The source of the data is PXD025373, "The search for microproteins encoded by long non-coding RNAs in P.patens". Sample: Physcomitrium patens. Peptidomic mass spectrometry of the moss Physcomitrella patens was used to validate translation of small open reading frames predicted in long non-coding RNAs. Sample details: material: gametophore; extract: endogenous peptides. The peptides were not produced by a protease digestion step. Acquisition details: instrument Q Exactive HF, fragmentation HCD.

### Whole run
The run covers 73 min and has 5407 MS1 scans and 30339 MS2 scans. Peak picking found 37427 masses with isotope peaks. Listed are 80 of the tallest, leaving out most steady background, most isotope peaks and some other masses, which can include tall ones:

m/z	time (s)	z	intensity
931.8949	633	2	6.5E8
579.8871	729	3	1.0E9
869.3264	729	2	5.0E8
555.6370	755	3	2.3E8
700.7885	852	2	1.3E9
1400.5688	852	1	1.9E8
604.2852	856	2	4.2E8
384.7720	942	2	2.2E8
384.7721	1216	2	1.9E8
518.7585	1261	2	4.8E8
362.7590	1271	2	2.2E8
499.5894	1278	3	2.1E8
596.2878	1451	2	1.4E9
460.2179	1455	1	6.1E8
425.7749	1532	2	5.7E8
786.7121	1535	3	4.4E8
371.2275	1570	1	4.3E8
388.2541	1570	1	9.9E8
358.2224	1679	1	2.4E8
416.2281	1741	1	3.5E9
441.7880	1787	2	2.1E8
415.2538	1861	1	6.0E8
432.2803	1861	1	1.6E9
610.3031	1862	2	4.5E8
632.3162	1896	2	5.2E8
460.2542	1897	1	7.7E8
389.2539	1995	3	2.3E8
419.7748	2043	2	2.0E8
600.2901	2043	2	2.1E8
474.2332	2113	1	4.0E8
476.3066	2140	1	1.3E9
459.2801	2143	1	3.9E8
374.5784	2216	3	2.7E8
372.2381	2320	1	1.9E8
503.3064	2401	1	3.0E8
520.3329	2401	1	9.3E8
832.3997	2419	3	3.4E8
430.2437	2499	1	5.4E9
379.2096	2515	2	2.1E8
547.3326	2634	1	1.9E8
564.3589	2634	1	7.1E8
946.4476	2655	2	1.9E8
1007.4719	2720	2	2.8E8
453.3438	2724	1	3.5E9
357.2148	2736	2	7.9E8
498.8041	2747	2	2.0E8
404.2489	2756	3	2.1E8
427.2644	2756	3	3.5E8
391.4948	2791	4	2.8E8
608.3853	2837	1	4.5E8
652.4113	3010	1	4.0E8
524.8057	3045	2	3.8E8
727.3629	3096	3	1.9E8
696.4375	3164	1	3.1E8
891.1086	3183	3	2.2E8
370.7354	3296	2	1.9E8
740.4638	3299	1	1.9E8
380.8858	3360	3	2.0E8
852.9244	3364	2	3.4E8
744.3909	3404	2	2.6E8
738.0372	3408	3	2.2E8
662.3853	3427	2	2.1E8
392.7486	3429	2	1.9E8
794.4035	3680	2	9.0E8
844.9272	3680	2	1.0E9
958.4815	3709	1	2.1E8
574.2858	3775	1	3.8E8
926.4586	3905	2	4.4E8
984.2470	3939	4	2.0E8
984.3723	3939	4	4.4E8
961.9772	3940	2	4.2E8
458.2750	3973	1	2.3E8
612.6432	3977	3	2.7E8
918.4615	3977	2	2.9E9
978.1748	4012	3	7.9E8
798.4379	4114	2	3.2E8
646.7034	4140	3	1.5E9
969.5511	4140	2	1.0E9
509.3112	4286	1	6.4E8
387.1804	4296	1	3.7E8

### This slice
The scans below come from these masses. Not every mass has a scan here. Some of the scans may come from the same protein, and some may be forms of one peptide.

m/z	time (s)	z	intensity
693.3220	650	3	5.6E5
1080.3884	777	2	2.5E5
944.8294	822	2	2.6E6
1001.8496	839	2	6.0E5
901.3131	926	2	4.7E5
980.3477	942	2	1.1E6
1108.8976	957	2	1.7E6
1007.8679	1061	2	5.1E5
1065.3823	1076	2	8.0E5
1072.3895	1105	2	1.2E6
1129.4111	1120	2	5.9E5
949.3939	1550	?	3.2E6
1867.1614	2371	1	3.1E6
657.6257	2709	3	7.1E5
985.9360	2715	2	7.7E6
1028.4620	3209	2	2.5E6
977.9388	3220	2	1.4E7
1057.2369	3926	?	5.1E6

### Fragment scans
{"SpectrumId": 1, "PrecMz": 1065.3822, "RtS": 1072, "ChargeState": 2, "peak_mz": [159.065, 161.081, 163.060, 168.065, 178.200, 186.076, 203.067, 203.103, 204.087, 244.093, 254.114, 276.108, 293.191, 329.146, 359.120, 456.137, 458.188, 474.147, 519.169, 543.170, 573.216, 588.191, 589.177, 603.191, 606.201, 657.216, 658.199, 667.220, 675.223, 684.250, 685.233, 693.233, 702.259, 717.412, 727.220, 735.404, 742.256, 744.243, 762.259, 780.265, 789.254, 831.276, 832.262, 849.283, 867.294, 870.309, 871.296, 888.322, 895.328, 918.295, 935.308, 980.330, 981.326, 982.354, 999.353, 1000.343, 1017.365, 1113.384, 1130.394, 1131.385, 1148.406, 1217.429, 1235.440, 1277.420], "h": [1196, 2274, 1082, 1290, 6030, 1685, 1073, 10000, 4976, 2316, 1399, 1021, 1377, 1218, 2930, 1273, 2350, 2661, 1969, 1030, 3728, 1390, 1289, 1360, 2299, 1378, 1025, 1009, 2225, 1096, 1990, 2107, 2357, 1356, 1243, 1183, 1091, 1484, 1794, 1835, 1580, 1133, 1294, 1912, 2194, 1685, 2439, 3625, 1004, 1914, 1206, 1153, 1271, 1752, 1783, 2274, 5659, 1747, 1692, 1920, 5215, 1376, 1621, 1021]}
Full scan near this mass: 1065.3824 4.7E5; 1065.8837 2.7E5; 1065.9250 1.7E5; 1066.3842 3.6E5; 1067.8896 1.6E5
Sequences that fit: {"VDNEDEGEEMSSNSDDSSSP": "fairly confident"}
Protein: Uncharacterized protein (LOC112275912, A0A2K1IJ93)
Identified fragments: 203.067 = int SD | 203.103 = y2 | 244.093 = int NE | 329.146 = b3 | 359.120 = int DNE | 458.188 = b4 | 474.147 = int DNED | 573.216 = b5 | 684.250 = b6-18 | 685.233 = b6-17 | 702.259 = b6 | 742.256 = b7-17 | 870.309 = b8-18 | 871.296 = b8-17 | 888.322 = b8 | 895.328 = y9 | 982.354 = y10 | 999.353 = b9-18 | 1000.343 = b9-17 | 1017.365 = b9 | 1130.394 = b10-18 | 1131.385 = b10-17 | 1148.406 = b10 | 1217.429 = b11-18 | 1235.440 = b11

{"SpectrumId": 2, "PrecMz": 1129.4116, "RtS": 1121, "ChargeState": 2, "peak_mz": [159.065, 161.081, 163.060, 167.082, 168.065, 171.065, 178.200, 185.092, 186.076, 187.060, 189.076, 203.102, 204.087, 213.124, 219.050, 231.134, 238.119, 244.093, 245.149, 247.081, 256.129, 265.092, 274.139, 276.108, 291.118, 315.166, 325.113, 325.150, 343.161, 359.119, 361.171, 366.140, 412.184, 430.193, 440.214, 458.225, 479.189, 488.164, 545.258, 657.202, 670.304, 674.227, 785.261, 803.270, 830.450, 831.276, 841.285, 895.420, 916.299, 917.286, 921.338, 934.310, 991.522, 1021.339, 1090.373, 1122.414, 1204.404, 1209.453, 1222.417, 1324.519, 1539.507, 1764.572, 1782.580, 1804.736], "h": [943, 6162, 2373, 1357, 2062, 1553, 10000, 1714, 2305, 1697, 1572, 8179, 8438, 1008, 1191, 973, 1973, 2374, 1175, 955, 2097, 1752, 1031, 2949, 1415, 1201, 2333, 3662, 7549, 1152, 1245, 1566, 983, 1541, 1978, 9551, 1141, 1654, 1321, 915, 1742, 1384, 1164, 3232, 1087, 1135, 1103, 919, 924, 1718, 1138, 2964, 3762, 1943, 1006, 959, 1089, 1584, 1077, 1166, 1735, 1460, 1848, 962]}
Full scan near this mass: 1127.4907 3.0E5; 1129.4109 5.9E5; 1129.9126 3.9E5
Sequences that fit: {"NEDEGEEMSSNSDDSSSPSASP": "confident"}
Protein: Uncharacterized protein (LOC112275912, A0A2K1IJ93)
Identified fragments: 185.092 = y2-18 | 203.102 = y2 | 244.093 = b2 | 256.129 = y3-18 | 274.139 = y3 | 343.161 = y4-18 | 359.119 = b3 | 361.171 = y4 | 440.214 = y5-18 | 458.225 = y5 | 488.164 = b4 | 545.258 = y6 | 657.202 = b6-17 | 674.227 = b6 | 785.261 = b7-18 | 803.270 = b7 | 916.299 = b8-18 | 917.286 = b8-17 | 934.310 = b8 | 1021.339 = b9 | 1090.373 = b10-18 | 1204.404 = b11-18 | 1222.417 = b11 | 1324.519 = y14 | 1539.507 = b14 | 1782.580 = b17-18

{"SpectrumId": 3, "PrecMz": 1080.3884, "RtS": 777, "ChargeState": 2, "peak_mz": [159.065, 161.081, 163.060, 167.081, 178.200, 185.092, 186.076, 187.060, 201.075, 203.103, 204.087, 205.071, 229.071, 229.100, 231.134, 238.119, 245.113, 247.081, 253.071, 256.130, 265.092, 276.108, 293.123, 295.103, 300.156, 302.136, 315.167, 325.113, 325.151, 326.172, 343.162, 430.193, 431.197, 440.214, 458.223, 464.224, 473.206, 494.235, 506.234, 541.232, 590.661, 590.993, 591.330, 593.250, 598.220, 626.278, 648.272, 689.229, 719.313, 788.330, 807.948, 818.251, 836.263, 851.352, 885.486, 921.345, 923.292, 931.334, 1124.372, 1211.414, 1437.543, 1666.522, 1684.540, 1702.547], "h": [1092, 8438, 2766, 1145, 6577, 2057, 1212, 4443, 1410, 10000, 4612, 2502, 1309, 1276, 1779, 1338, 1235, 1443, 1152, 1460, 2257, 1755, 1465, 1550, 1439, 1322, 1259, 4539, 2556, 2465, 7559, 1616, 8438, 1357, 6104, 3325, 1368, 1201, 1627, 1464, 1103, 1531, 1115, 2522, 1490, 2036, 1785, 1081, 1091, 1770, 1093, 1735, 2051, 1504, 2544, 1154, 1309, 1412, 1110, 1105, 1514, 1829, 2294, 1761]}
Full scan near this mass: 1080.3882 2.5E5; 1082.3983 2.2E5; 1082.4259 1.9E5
Against scan 2, this peptide measures about 98.05 Da lighter. Shared peaks include that scan's y2 and y5. Shifted by that mass: that scan's b8 to 836.263 (b7 here), b9 to 923.292 (b8 here), b11 to 1124.372 (b10 here).
Sequences that fit: {"EDEGEEM(+15.99)SSNSDDSSSPSASP": "fairly confident"}
Protein: Uncharacterized protein (LOC112275912, A0A2K1IJ93)
Identified fragments: 185.092 = y2-18 | 203.103 = y2 | 256.130 = y3-18 | 343.162 = y4-18 | 440.214 = y5-18 | 458.223 = y5 | 689.229 = b6 | 719.313 = y8 | 818.251 = b7-18 | 836.263 = b7 | 923.292 = b8 | 1124.372 = b10 | 1211.414 = b11 | 1684.540 = b16-18 | 1702.547 = b16

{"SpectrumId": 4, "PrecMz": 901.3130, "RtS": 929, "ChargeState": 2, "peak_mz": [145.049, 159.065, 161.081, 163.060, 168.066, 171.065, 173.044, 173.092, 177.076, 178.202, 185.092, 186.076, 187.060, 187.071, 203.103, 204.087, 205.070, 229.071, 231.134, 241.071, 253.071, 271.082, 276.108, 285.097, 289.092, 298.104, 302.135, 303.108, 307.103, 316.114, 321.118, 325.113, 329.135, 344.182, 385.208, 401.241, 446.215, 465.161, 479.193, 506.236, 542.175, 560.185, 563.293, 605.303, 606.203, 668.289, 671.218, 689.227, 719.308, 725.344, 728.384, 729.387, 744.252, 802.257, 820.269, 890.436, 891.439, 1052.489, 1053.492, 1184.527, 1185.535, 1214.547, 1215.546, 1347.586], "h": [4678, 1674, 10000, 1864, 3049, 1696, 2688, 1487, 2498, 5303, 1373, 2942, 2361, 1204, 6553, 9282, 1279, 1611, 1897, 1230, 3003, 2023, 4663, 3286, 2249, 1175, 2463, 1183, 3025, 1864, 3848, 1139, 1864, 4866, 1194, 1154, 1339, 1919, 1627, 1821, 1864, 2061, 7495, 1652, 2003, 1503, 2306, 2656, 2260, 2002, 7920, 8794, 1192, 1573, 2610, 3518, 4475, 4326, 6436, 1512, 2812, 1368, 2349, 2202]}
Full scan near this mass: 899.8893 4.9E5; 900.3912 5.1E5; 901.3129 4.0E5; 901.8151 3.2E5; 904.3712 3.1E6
Compared with scan 1, this peptide measures about 328.14 Da lighter. The peaks in common include that scan's y2. Shifted by that mass: scan 1's b8 to 560.185 (b5 here), b9 to 689.227 (b6 here), b10 to 820.269 (b7 here).
Sequences that fit: {"EDEGEEMSSNSDDSSSP": "fairly confident"}
Protein: Uncharacterized protein (LOC112275912, A0A2K1IJ93)
Identified fragments: 185.092 = y2-18 | 203.103 = y2 | 542.175 = b5-18 | 560.185 = b5 | 671.218 = b6-18 | 689.227 = b6 | 802.257 = b7-18 | 820.269 = b7

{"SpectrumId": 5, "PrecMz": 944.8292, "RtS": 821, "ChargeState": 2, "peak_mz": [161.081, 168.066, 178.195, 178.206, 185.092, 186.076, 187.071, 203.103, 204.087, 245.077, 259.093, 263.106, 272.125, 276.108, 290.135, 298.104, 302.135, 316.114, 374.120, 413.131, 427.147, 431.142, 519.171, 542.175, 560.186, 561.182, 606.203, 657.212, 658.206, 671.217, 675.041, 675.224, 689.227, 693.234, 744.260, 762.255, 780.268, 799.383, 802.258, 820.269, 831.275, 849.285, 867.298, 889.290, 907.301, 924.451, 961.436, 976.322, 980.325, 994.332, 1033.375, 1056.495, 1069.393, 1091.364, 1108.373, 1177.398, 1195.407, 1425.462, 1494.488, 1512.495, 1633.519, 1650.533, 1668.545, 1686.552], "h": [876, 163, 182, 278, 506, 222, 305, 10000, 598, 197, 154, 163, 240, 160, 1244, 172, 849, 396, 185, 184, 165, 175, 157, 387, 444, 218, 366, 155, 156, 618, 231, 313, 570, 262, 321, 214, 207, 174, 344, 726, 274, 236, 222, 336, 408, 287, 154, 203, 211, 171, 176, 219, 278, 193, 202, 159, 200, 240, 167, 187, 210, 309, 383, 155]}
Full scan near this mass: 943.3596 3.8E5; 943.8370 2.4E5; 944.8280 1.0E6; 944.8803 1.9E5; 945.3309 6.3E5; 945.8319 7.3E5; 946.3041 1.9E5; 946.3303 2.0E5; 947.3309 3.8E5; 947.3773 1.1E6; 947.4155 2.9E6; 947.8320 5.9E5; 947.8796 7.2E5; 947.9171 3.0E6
Compared with scan 4, the neutral mass is about 87.03 Da heavier. Recurring here: scan 4's b5, b6 and b7. Moved by the same mass: scan 4's y2 to 290.135 (y3 here).
Sequences that fit: {"EDEGEEMSSNSDDSSSPS": "confident"}
Protein: Uncharacterized protein (LOC112275912, A0A2K1IJ93)
Identified fragments: 185.092 = y2-18 | 187.071 = int EG | 203.103 = y2 | 245.077 = b2 | 259.093 = int EE | 272.125 = y3-18 | 290.135 = y3 | 298.104 = int EGE-18 | 316.114 = int EGE | 374.120 = b3 | 413.131 = b4-18 | 431.142 = b4 | 542.175 = b5-18 | 560.186 = b5 | 671.217 = b6-18 | 689.227 = b6 | 802.258 = b7-18 | 820.269 = b7 | 889.290 = b8-18 | 907.301 = b8 | 976.322 = b9-18 | 994.332 = b9 | 1069.393 = y11 | 1108.373 = b10 | 1177.398 = b11-18 | 1195.407 = b11 | 1425.462 = b13 | 1494.488 = b14-18 | 1512.495 = b14 | 1668.545 = b16-18 | 1686.552 = b16

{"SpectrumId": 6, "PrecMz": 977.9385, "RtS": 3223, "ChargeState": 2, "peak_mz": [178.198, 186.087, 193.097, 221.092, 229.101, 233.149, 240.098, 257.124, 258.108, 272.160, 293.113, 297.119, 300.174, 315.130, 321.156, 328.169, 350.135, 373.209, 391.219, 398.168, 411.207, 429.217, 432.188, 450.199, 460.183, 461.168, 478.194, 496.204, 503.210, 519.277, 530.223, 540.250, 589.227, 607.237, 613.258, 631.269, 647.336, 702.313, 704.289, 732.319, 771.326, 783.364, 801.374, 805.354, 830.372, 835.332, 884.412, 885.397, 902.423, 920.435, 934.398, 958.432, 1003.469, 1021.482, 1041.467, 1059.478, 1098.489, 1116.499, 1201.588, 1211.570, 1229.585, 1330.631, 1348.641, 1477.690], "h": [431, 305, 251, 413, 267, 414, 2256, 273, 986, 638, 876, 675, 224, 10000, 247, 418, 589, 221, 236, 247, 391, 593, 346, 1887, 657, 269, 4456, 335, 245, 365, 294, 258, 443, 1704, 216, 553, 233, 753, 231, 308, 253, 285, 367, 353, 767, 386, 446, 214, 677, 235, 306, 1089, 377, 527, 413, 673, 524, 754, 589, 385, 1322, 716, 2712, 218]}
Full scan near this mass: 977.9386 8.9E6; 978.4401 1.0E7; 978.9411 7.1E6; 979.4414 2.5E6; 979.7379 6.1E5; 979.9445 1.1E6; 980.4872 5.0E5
Sequences that fit: {"(+42.01)-SQGYEPMVTSGEQQTGLT": "confident"}
Protein: Uncharacterized protein (LOC112275912, A0A2K1IJ93)
Identified fragments: 186.087 = int QG | 193.097 = int GY-28 | 221.092 = int GY | 229.101 = int PM | 233.149 = y2 | 240.098 = b2-18 | 257.124 = int QQ | 258.108 = b2 | 272.160 = y3-18 | 293.113 = int YE | 297.119 = b3-18 | 315.130 = b3 | 328.169 = int PMV | 350.135 = int GYE | 373.209 = y4-18 | 391.219 = y4 | 429.217 = int PMVT | 450.199 = a4 | 460.183 = b4-18 | 461.168 = b4-17 | 478.194 = b4 | 519.277 = y5 | 589.227 = b5-18 | 607.237 = b5 | 647.336 = y6 | 704.289 = b6 | 835.332 = b7 | 902.423 = y9-18 | 920.435 = y9 | 934.398 = b8 | 1003.469 = y10-18 | 1021.482 = y10 | 1330.631 = y13-18 | 1348.641 = y13 | 1477.690 = y14

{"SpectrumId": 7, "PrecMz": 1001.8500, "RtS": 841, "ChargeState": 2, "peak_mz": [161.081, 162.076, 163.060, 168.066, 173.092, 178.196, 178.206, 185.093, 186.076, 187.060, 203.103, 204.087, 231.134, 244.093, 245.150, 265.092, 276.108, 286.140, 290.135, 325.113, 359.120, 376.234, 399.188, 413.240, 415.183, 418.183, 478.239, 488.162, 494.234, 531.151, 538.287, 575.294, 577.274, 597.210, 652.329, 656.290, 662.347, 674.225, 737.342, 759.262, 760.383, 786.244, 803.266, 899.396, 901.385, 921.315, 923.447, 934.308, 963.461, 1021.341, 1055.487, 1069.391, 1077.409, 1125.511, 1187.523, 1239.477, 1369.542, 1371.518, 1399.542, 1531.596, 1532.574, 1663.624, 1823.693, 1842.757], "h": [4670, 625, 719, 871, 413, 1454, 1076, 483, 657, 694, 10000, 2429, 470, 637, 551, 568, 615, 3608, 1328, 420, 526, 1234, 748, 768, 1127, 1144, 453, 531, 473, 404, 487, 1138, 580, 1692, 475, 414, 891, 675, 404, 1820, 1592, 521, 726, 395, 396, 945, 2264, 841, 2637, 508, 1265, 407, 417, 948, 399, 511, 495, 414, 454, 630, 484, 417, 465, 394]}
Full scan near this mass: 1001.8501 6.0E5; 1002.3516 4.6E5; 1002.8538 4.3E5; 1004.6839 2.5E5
Against scan 5, the neutral mass is about 114.04 Da heavier. Recurring here: that scan's y2, y3 and y11. Shifted by that mass: scan 5's b2 to 359.120 (b3 here), b3 to 488.162 (b4 here), b5 to 674.225 (b6 here), b6 to 803.266 (b7 here), b7 to 934.308 (b8 here).
Sequences that fit: {"NEDEGEEMSSNSDDSSSPS": "confident"}
Protein: Uncharacterized protein (LOC112275912, A0A2K1IJ93)
Identified fragments: 185.093 = y2-18 | 203.103 = y2 | 244.093 = b2 | 290.135 = y3 | 359.120 = b3 | 488.162 = b4 | 674.225 = b6 | 786.244 = b7-17 | 803.266 = b7 | 934.308 = b8 | 1021.341 = b9 | 1069.391 = y11

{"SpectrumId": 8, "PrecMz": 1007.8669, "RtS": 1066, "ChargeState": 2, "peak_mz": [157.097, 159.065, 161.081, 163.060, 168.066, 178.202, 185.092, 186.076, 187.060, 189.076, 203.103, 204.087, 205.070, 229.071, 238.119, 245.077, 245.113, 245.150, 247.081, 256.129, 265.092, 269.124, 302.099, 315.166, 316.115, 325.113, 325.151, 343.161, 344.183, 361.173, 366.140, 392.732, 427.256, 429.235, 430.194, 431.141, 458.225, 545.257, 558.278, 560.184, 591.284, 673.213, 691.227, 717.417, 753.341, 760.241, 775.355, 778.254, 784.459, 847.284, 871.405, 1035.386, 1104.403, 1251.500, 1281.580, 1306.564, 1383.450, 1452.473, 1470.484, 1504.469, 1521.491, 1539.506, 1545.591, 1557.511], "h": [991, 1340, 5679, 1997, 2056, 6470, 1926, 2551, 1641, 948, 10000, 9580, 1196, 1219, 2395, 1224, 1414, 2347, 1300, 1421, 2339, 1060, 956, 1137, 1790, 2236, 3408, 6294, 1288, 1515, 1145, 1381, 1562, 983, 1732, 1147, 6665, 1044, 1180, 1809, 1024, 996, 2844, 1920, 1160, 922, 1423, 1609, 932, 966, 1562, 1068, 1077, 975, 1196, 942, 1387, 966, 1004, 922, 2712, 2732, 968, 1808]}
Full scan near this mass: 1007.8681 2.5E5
Compared with scan 2, the neutral mass is about 243.09 Da lighter. Recurring here: scan 2's y2, y4, y5 and y6. Moved by the same mass: scan 2's b4 to 245.077 (b2 here), b6 to 431.141 (b4 here), b7 to 560.184 (b5 here), b8 to 691.227 (b6 here), b9 to 778.254 (b7 here).
Sequences that fit: {"DEGEEMSSNSDDSSSPSASP": "confident"}
Protein: Uncharacterized protein (LOC112275912, A0A2K1IJ93)
Identified fragments: 185.092 = y2-18 | 203.103 = y2 | 245.077 = b2 | 256.129 = y3-18 | 302.099 = b3 | 316.115 = int EGE | 343.161 = y4-18 | 361.173 = y4 | 431.141 = b4 | 458.225 = y5 | 545.257 = y6 | 560.184 = b5 | 673.213 = b6-18 | 691.227 = b6 | 760.241 = b7-18 | 778.254 = b7 | 847.284 = b8-18 | 1383.450 = b13 | 1452.473 = b14-18 | 1470.484 = b14 | 1539.506 = b15-18 | 1557.511 = b15

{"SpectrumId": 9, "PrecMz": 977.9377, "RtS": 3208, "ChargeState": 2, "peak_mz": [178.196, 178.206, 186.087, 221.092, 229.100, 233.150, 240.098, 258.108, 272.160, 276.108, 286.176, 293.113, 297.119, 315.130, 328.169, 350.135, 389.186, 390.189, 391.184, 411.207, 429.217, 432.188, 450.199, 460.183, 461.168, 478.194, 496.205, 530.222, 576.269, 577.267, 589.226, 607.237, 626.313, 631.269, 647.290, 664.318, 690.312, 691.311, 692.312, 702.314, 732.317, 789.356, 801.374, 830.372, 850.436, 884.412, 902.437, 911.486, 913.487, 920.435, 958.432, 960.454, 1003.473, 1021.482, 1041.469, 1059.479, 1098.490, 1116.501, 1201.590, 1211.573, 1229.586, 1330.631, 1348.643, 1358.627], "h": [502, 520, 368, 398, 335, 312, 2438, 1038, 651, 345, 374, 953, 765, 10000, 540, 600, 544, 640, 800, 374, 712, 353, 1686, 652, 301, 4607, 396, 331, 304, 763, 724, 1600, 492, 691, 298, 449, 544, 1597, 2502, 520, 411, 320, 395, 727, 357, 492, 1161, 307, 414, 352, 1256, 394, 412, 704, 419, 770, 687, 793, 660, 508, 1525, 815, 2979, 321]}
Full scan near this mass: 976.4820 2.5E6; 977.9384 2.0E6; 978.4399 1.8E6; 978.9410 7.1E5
Same precursor as scan 6 and at about the same time. Recurring here: that scan's b2, b3, b4, b5, y2, y9, y10 and y13.
Sequences that fit: {"(+42.01)-SQGYEPMVTSGEQQTGLT": "fairly confident"}
Protein: Uncharacterized protein (LOC112275912, A0A2K1IJ93)
Identified fragments: 186.087 = int QG | 221.092 = int GY | 229.100 = int PM | 233.150 = y2 | 240.098 = b2-18 | 258.108 = b2 | 272.160 = y3-18 | 293.113 = int YE | 297.119 = b3-18 | 315.130 = b3 | 328.169 = int PMV | 350.135 = int GYE | 429.217 = int PMVT | 450.199 = a4 | 460.183 = b4-18 | 461.168 = b4-17 | 478.194 = b4 | 589.226 = b5-18 | 607.237 = b5 | 920.435 = y9 | 1003.473 = y10-18 | 1021.482 = y10 | 1330.631 = y13-18 | 1348.643 = y13

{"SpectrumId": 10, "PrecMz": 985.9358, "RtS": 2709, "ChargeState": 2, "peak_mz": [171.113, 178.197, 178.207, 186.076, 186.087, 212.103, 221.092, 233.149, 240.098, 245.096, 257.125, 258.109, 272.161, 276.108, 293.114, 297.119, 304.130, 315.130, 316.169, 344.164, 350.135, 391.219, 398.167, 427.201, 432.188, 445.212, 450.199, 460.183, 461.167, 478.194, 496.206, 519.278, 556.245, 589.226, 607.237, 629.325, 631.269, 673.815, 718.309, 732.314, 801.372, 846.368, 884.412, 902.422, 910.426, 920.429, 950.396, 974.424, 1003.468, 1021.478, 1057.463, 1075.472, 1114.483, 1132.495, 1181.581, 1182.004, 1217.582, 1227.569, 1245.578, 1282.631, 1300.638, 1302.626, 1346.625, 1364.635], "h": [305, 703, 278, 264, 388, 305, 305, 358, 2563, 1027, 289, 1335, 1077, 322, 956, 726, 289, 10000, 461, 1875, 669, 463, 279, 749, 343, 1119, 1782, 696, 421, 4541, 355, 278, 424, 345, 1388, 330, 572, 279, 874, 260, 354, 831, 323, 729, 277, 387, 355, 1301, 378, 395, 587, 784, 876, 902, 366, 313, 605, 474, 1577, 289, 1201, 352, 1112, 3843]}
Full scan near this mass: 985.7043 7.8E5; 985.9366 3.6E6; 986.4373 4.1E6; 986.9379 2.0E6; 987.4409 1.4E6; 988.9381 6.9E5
Compared with scan 6, this peptide measures about 15.99 Da heavier. The peaks in common include that scan's b3, b4, b5, y2, y4, y5, y9 and y10. Moved by the same mass: that scan's b8 to 950.396, y13 to 1364.635.
Sequences that fit: {"(+42.01)-SQGYEPM(+15.99)VTSGEQQTGLT": "confident"}
Protein: Uncharacterized protein (LOC112275912, A0A2K1IJ93)
Identified fragments: 171.113 = int GL | 186.087 = int QG | 221.092 = int GY | 233.149 = y2 | 240.098 = b2-18 | 245.096 = int PM(+15.99) | 257.125 = int QQ | 258.109 = b2 | 272.161 = y3-18 | 293.114 = int YE | 297.119 = b3-18 | 315.130 = b3 | 344.164 = int PM(+15.99)V | 350.135 = int GYE | 391.219 = y4 | 445.212 = int PM(+15.99)VT | 450.199 = a4 | 460.183 = b4-18 | 461.167 = b4-17 | 478.194 = b4 | 519.278 = y5 | 589.226 = b5-18 | 607.237 = b5 | 629.325 = y6-18 | 902.422 = y9-18 | 920.429 = y9 | 950.396 = b8 | 1003.468 = y10-18 | 1021.478 = y10 | 1300.638 = y13-64 | 1346.625 = y13-18 | 1364.635 = y13

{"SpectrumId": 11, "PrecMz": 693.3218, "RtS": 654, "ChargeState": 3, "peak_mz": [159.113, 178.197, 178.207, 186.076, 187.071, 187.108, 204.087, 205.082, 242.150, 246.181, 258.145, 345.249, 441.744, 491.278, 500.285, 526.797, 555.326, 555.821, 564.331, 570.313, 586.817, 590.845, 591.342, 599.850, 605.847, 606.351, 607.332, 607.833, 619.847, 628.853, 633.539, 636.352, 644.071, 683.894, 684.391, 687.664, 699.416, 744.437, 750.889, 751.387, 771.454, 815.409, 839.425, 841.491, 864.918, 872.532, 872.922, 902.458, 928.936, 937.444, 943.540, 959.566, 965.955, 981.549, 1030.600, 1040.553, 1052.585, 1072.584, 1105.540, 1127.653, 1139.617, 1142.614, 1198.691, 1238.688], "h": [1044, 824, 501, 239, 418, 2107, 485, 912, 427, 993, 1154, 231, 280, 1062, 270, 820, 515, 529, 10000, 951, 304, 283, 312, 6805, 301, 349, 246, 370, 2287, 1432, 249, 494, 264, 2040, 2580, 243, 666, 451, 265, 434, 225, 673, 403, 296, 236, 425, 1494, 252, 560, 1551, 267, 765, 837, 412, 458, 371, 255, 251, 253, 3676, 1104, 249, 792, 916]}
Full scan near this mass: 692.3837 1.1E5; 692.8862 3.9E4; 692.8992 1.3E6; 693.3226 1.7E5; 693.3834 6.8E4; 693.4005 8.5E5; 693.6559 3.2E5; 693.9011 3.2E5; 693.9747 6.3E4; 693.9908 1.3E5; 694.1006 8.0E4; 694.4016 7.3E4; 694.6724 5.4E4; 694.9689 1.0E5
Sequences that fit: {"KKKTNPDGTTTVDNEDEGE": "fairly confident"}
Protein: Uncharacterized protein (LOC112275912, A0A2K1IJ93)
Identified fragments: 187.071 = y2-18 | 205.082 = y2 | 586.817 = b11^2 | 636.352 = b12^2 | 750.889 = b14^2 | 751.387 = b14^2 iso1 | 815.409 = b15^2 | 872.922 = b16^2 | 928.936 = b17-17^2 | 937.444 = b17^2 | 965.955 = b18^2

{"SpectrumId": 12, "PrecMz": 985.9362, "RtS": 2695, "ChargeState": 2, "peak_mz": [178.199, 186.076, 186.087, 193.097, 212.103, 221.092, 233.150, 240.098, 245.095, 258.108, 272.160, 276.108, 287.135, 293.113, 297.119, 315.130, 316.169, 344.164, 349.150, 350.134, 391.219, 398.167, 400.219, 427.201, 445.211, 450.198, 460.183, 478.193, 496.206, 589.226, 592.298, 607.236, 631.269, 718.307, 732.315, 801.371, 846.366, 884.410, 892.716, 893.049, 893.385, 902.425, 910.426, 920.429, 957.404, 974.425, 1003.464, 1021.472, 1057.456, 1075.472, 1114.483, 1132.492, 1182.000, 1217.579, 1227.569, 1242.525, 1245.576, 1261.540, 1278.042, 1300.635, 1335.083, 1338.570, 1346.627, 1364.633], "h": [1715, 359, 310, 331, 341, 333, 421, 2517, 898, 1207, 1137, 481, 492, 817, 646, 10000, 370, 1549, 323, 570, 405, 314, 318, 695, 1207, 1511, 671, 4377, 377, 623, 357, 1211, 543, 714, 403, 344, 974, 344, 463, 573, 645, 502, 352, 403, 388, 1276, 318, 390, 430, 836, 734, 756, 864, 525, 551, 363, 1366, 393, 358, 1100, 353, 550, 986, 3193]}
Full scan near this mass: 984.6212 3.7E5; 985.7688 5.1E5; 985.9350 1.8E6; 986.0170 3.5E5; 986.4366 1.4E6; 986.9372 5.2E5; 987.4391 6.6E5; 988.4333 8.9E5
The same precursor as scan 10 and at about the same time. Shared peaks include that scan's b3, b4, b5, y2, y4, y9, y10 and y13.
Sequences that fit: {"(+42.01)-SQGYEPM(+15.99)VTSGEQQTGLT": "fairly confident"}
Protein: Uncharacterized protein (LOC112275912, A0A2K1IJ93)
Identified fragments: 186.087 = int QG | 193.097 = int GY-28 | 221.092 = int GY | 233.150 = y2 | 240.098 = b2-18 | 245.095 = int PM(+15.99) | 258.108 = b2 | 272.160 = y3-18 | 287.135 = a3 | 293.113 = int YE | 297.119 = b3-18 | 315.130 = b3 | 344.164 = int PM(+15.99)V | 349.150 = int QGY | 350.134 = int GYE | 391.219 = y4 | 400.219 = int QTGL | 445.211 = int PM(+15.99)VT | 450.198 = a4 | 460.183 = b4-18 | 478.193 = b4 | 589.226 = b5-18 | 607.236 = b5 | 902.425 = y9-18 | 920.429 = y9 | 1003.464 = y10-18 | 1021.472 = y10 | 1300.635 = y13-64 | 1346.627 = y13-18 | 1364.633 = y13

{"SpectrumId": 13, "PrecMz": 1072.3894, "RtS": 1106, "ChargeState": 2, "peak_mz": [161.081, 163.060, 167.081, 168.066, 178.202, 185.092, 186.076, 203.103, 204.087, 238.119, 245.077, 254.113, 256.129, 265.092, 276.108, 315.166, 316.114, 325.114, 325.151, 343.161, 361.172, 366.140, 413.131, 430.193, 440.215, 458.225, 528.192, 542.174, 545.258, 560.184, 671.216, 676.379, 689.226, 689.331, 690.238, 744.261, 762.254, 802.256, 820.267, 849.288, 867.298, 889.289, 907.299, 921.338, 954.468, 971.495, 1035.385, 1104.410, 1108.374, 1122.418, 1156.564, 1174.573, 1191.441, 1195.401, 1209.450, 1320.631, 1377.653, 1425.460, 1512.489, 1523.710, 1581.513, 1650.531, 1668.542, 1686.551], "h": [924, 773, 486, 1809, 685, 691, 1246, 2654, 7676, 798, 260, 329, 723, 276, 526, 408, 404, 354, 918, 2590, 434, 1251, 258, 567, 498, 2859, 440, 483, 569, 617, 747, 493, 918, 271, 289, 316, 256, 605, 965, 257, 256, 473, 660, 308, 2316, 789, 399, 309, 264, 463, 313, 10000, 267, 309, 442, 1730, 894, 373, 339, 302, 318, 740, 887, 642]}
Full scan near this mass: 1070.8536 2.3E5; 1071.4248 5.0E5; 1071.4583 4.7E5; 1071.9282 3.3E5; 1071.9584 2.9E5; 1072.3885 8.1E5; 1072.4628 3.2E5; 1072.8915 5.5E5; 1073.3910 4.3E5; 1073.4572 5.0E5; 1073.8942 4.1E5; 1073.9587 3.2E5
Compared with scan 3, the neutral mass is about 16.00 Da lighter. The peaks in common include that scan's b6, y2 and y5. Shifted by that mass: that scan's b7 to 820.267, b8 to 907.299, b10 to 1108.374, b11 to 1195.401, b16 to 1686.551.
Sequences that fit: {"EDEGEEMSSNSDDSSSPSASP": "confident"}
Protein: Uncharacterized protein (LOC112275912, A0A2K1IJ93)
Identified fragments: 185.092 = y2-18 | 203.103 = y2 | 245.077 = b2 | 256.129 = y3-18 | 316.114 = int EGE | 343.161 = y4-18 | 361.172 = y4 | 413.131 = b4-18 | 440.215 = y5-18 | 458.225 = y5 | 542.174 = b5-18 | 545.258 = y6 | 560.184 = b5 | 671.216 = b6-18 | 689.226 = b6 | 802.256 = b7-18 | 820.267 = b7 | 889.289 = b8-18 | 907.299 = b8 | 1108.374 = b10 | 1195.401 = b11 | 1425.460 = b13 | 1512.489 = b14 | 1581.513 = b15-18 | 1668.542 = b16-18 | 1686.551 = b16

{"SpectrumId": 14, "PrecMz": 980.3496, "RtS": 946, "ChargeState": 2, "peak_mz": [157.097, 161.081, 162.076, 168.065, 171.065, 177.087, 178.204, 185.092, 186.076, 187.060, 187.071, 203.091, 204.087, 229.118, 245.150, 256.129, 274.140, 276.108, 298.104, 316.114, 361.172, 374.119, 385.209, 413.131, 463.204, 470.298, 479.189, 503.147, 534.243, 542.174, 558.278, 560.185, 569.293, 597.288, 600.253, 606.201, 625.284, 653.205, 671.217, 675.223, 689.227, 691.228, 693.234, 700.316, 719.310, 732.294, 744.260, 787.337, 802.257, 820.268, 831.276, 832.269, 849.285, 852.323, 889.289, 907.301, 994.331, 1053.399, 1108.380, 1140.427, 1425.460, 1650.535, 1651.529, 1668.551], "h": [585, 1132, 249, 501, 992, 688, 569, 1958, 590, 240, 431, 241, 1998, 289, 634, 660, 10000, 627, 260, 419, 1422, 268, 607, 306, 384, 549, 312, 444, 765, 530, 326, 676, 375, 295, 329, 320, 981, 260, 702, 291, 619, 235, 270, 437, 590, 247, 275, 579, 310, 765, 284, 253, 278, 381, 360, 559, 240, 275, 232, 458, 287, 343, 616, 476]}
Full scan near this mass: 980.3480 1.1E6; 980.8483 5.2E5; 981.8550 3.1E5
Compared with scan 5, this peptide measures about 71.04 Da heavier. Recurring here: scan 5's b3, b5, b6, b7, b8, b9, b10 and b13. Shifted by that mass: scan 5's y2 to 274.140 (y3 here), y3 to 361.172 (y4 here), y11 to 1140.427 (y12 here).
Sequences that fit: {"EDEGEEMSSNSDDSSSPSA": "confident"}
Protein: Uncharacterized protein (LOC112275912, A0A2K1IJ93)
Identified fragments: 157.097 = int SP-28 | 177.087 = y2 | 185.092 = int SP | 187.071 = int EG | 256.129 = y3-18 | 274.140 = y3 | 298.104 = int EGE-18 | 316.114 = int EGE | 361.172 = y4 | 374.119 = b3 | 413.131 = b4-18 | 542.174 = b5-18 | 560.185 = b5 | 671.217 = b6-18 | 689.227 = b6 | 802.257 = b7-18 | 820.268 = b7 | 852.323 = y9 | 889.289 = b8-18 | 907.301 = b8 | 994.331 = b9 | 1053.399 = y11 | 1108.380 = b10 | 1140.427 = y12 | 1425.460 = b13 | 1668.551 = b16-18

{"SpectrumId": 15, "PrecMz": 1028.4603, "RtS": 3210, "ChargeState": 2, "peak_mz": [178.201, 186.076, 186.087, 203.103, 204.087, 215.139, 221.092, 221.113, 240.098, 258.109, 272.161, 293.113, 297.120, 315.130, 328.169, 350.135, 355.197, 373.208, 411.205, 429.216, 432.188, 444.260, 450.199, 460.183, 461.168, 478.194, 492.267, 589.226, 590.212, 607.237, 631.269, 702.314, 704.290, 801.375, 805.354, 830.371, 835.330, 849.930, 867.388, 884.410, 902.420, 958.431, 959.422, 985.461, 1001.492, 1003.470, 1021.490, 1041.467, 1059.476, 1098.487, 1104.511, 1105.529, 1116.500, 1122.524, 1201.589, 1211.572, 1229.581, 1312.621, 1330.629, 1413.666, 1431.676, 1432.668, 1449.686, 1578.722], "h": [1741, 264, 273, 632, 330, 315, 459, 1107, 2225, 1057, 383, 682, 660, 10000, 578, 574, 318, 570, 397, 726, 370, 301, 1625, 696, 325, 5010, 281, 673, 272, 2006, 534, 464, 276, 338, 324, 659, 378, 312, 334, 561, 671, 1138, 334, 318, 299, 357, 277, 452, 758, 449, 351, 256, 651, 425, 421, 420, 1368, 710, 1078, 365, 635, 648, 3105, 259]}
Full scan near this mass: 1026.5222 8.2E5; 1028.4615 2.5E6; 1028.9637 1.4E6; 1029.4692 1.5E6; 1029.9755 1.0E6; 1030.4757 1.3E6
Compared with scan 6, this peptide measures about 101.04 Da heavier. Recurring here: that scan's b2, b3, b4, b5, b6 and b7. Moved by the same mass: scan 6's y4 to 492.267 (y5 here), y10 to 1122.524 (y11 here), y13 to 1449.686 (y14 here), y14 to 1578.722 (y15 here).
Sequences that fit: {"(+42.01)-SQGYEPMVTSGEQQTGLTT": "confident"}
Protein: Uncharacterized protein (LOC112275912, A0A2K1IJ93)
Identified fragments: 186.087 = int QG | 203.103 = y2-18 | 215.139 = int LT | 221.092 = int GY | 221.113 = y2 | 240.098 = b2-18 | 258.109 = b2 | 272.161 = int TGL | 293.113 = int YE | 297.120 = b3-18 | 315.130 = b3 | 328.169 = int PMV | 350.135 = int GYE | 373.208 = y4-18 | 429.216 = int PMVT | 450.199 = a4 | 460.183 = b4-18 | 461.168 = b4-17 | 478.194 = b4 | 492.267 = y5 | 589.226 = b5-18 | 590.212 = b5-17 | 607.237 = b5 | 704.290 = b6 | 835.330 = b7 | 1003.470 = y10-18 | 1104.511 = y11-18 | 1122.524 = y11 | 1431.676 = y14-18 | 1432.668 = y14-17 | 1449.686 = y14 | 1578.722 = y15

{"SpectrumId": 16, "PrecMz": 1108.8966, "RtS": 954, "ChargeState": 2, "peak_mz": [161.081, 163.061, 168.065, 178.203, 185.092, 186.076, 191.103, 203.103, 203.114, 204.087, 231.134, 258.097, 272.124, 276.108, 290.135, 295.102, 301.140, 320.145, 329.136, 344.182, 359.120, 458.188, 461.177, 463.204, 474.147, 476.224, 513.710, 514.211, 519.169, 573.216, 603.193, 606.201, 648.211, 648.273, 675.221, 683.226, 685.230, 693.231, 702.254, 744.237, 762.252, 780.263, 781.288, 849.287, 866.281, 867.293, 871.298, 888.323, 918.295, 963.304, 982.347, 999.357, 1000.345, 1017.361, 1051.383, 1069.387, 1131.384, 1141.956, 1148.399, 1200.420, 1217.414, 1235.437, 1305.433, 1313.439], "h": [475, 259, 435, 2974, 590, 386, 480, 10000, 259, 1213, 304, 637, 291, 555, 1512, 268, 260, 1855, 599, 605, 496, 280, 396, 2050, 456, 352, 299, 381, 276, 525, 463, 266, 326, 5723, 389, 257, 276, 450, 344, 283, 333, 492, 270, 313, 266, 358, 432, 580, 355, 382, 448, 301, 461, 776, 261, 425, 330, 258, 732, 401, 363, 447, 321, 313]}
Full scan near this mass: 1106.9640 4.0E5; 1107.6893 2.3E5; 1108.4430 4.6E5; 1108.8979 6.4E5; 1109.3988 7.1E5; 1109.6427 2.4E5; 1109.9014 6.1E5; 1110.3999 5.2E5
Against scan 1, this peptide measures about 87.03 Da heavier. Shared peaks include that scan's b4, b5, b6, b8, b9, b10 and b11. Moved by the same mass: that scan's y2 to 290.135 (y3 here), y9 to 982.347 (y10 here), y10 to 1069.387 (y11 here).
Sequences that fit: {"VDNEDEGEEMSSNSDDSSSPS": "confident"}
Protein: Uncharacterized protein (LOC112275912, A0A2K1IJ93)
Identified fragments: 185.092 = y2-18 | 203.103 = y2 | 272.124 = y3-18 | 290.135 = y3 | 359.120 = int DNE | 458.188 = b4 | 474.147 = int DNED | 573.216 = b5 | 685.230 = b6-17 | 702.254 = b6 | 781.288 = y8 | 871.298 = b8-17 | 888.323 = b8 | 982.347 = y10 | 999.357 = b9-18 | 1000.345 = b9-17 | 1017.361 = b9 | 1051.383 = y11-18 | 1069.387 = y11 | 1131.384 = b10-17 | 1148.399 = b10 | 1200.420 = y12 | 1217.414 = b11-18 | 1235.437 = b11 | 1305.433 = b12-17

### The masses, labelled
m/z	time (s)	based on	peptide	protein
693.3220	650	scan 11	KKKTNPDGTTTVDNEDEGE	Uncharacterized protein (A0A2K1IJ93)
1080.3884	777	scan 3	EDEGEEM(+15.99)SSNSDDSSSPSASP	Uncharacterized protein (A0A2K1IJ93)
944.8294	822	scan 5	EDEGEEMSSNSDDSSSPS	Uncharacterized protein (A0A2K1IJ93)
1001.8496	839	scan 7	NEDEGEEMSSNSDDSSSPS	Uncharacterized protein (A0A2K1IJ93)
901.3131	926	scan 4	EDEGEEMSSNSDDSSSP	Uncharacterized protein (A0A2K1IJ93)
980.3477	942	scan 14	EDEGEEMSSNSDDSSSPSA	Uncharacterized protein (A0A2K1IJ93)
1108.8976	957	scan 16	VDNEDEGEEMSSNSDDSSSPS	Uncharacterized protein (A0A2K1IJ93)
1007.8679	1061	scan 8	DEGEEMSSNSDDSSSPSASP	Uncharacterized protein (A0A2K1IJ93)
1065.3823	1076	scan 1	VDNEDEGEEMSSNSDDSSSP	Uncharacterized protein (A0A2K1IJ93)
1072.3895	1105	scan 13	EDEGEEMSSNSDDSSSPSASP	Uncharacterized protein (A0A2K1IJ93)
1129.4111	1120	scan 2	NEDEGEEMSSNSDDSSSPSASP	Uncharacterized protein (A0A2K1IJ93)
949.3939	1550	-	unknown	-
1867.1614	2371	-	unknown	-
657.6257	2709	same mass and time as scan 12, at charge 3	(+42.01)-SQGYEPM(+15.99)VTSGEQQTGLT	Uncharacterized protein (A0A2K1IJ93)
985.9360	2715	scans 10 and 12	(+42.01)-SQGYEPM(+15.99)VTSGEQQTGLT	Uncharacterized protein (A0A2K1IJ93)
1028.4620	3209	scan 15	(+42.01)-SQGYEPMVTSGEQQTGLTT	Uncharacterized protein (A0A2K1IJ93)
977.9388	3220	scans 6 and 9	(+42.01)-SQGYEPMVTSGEQQTGLT	Uncharacterized protein (A0A2K1IJ93)
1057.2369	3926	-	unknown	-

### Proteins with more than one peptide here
- Scans 1, 2, 3, 4, 5, 6, 7, 8, 9, 10, 11, 12, 13, 14, 15 and 16: 12 peptides of Uncharacterized protein (LOC112275912, A0A2K1IJ93). These scans cover residues 2-20 and 65-99 of its 516 residues.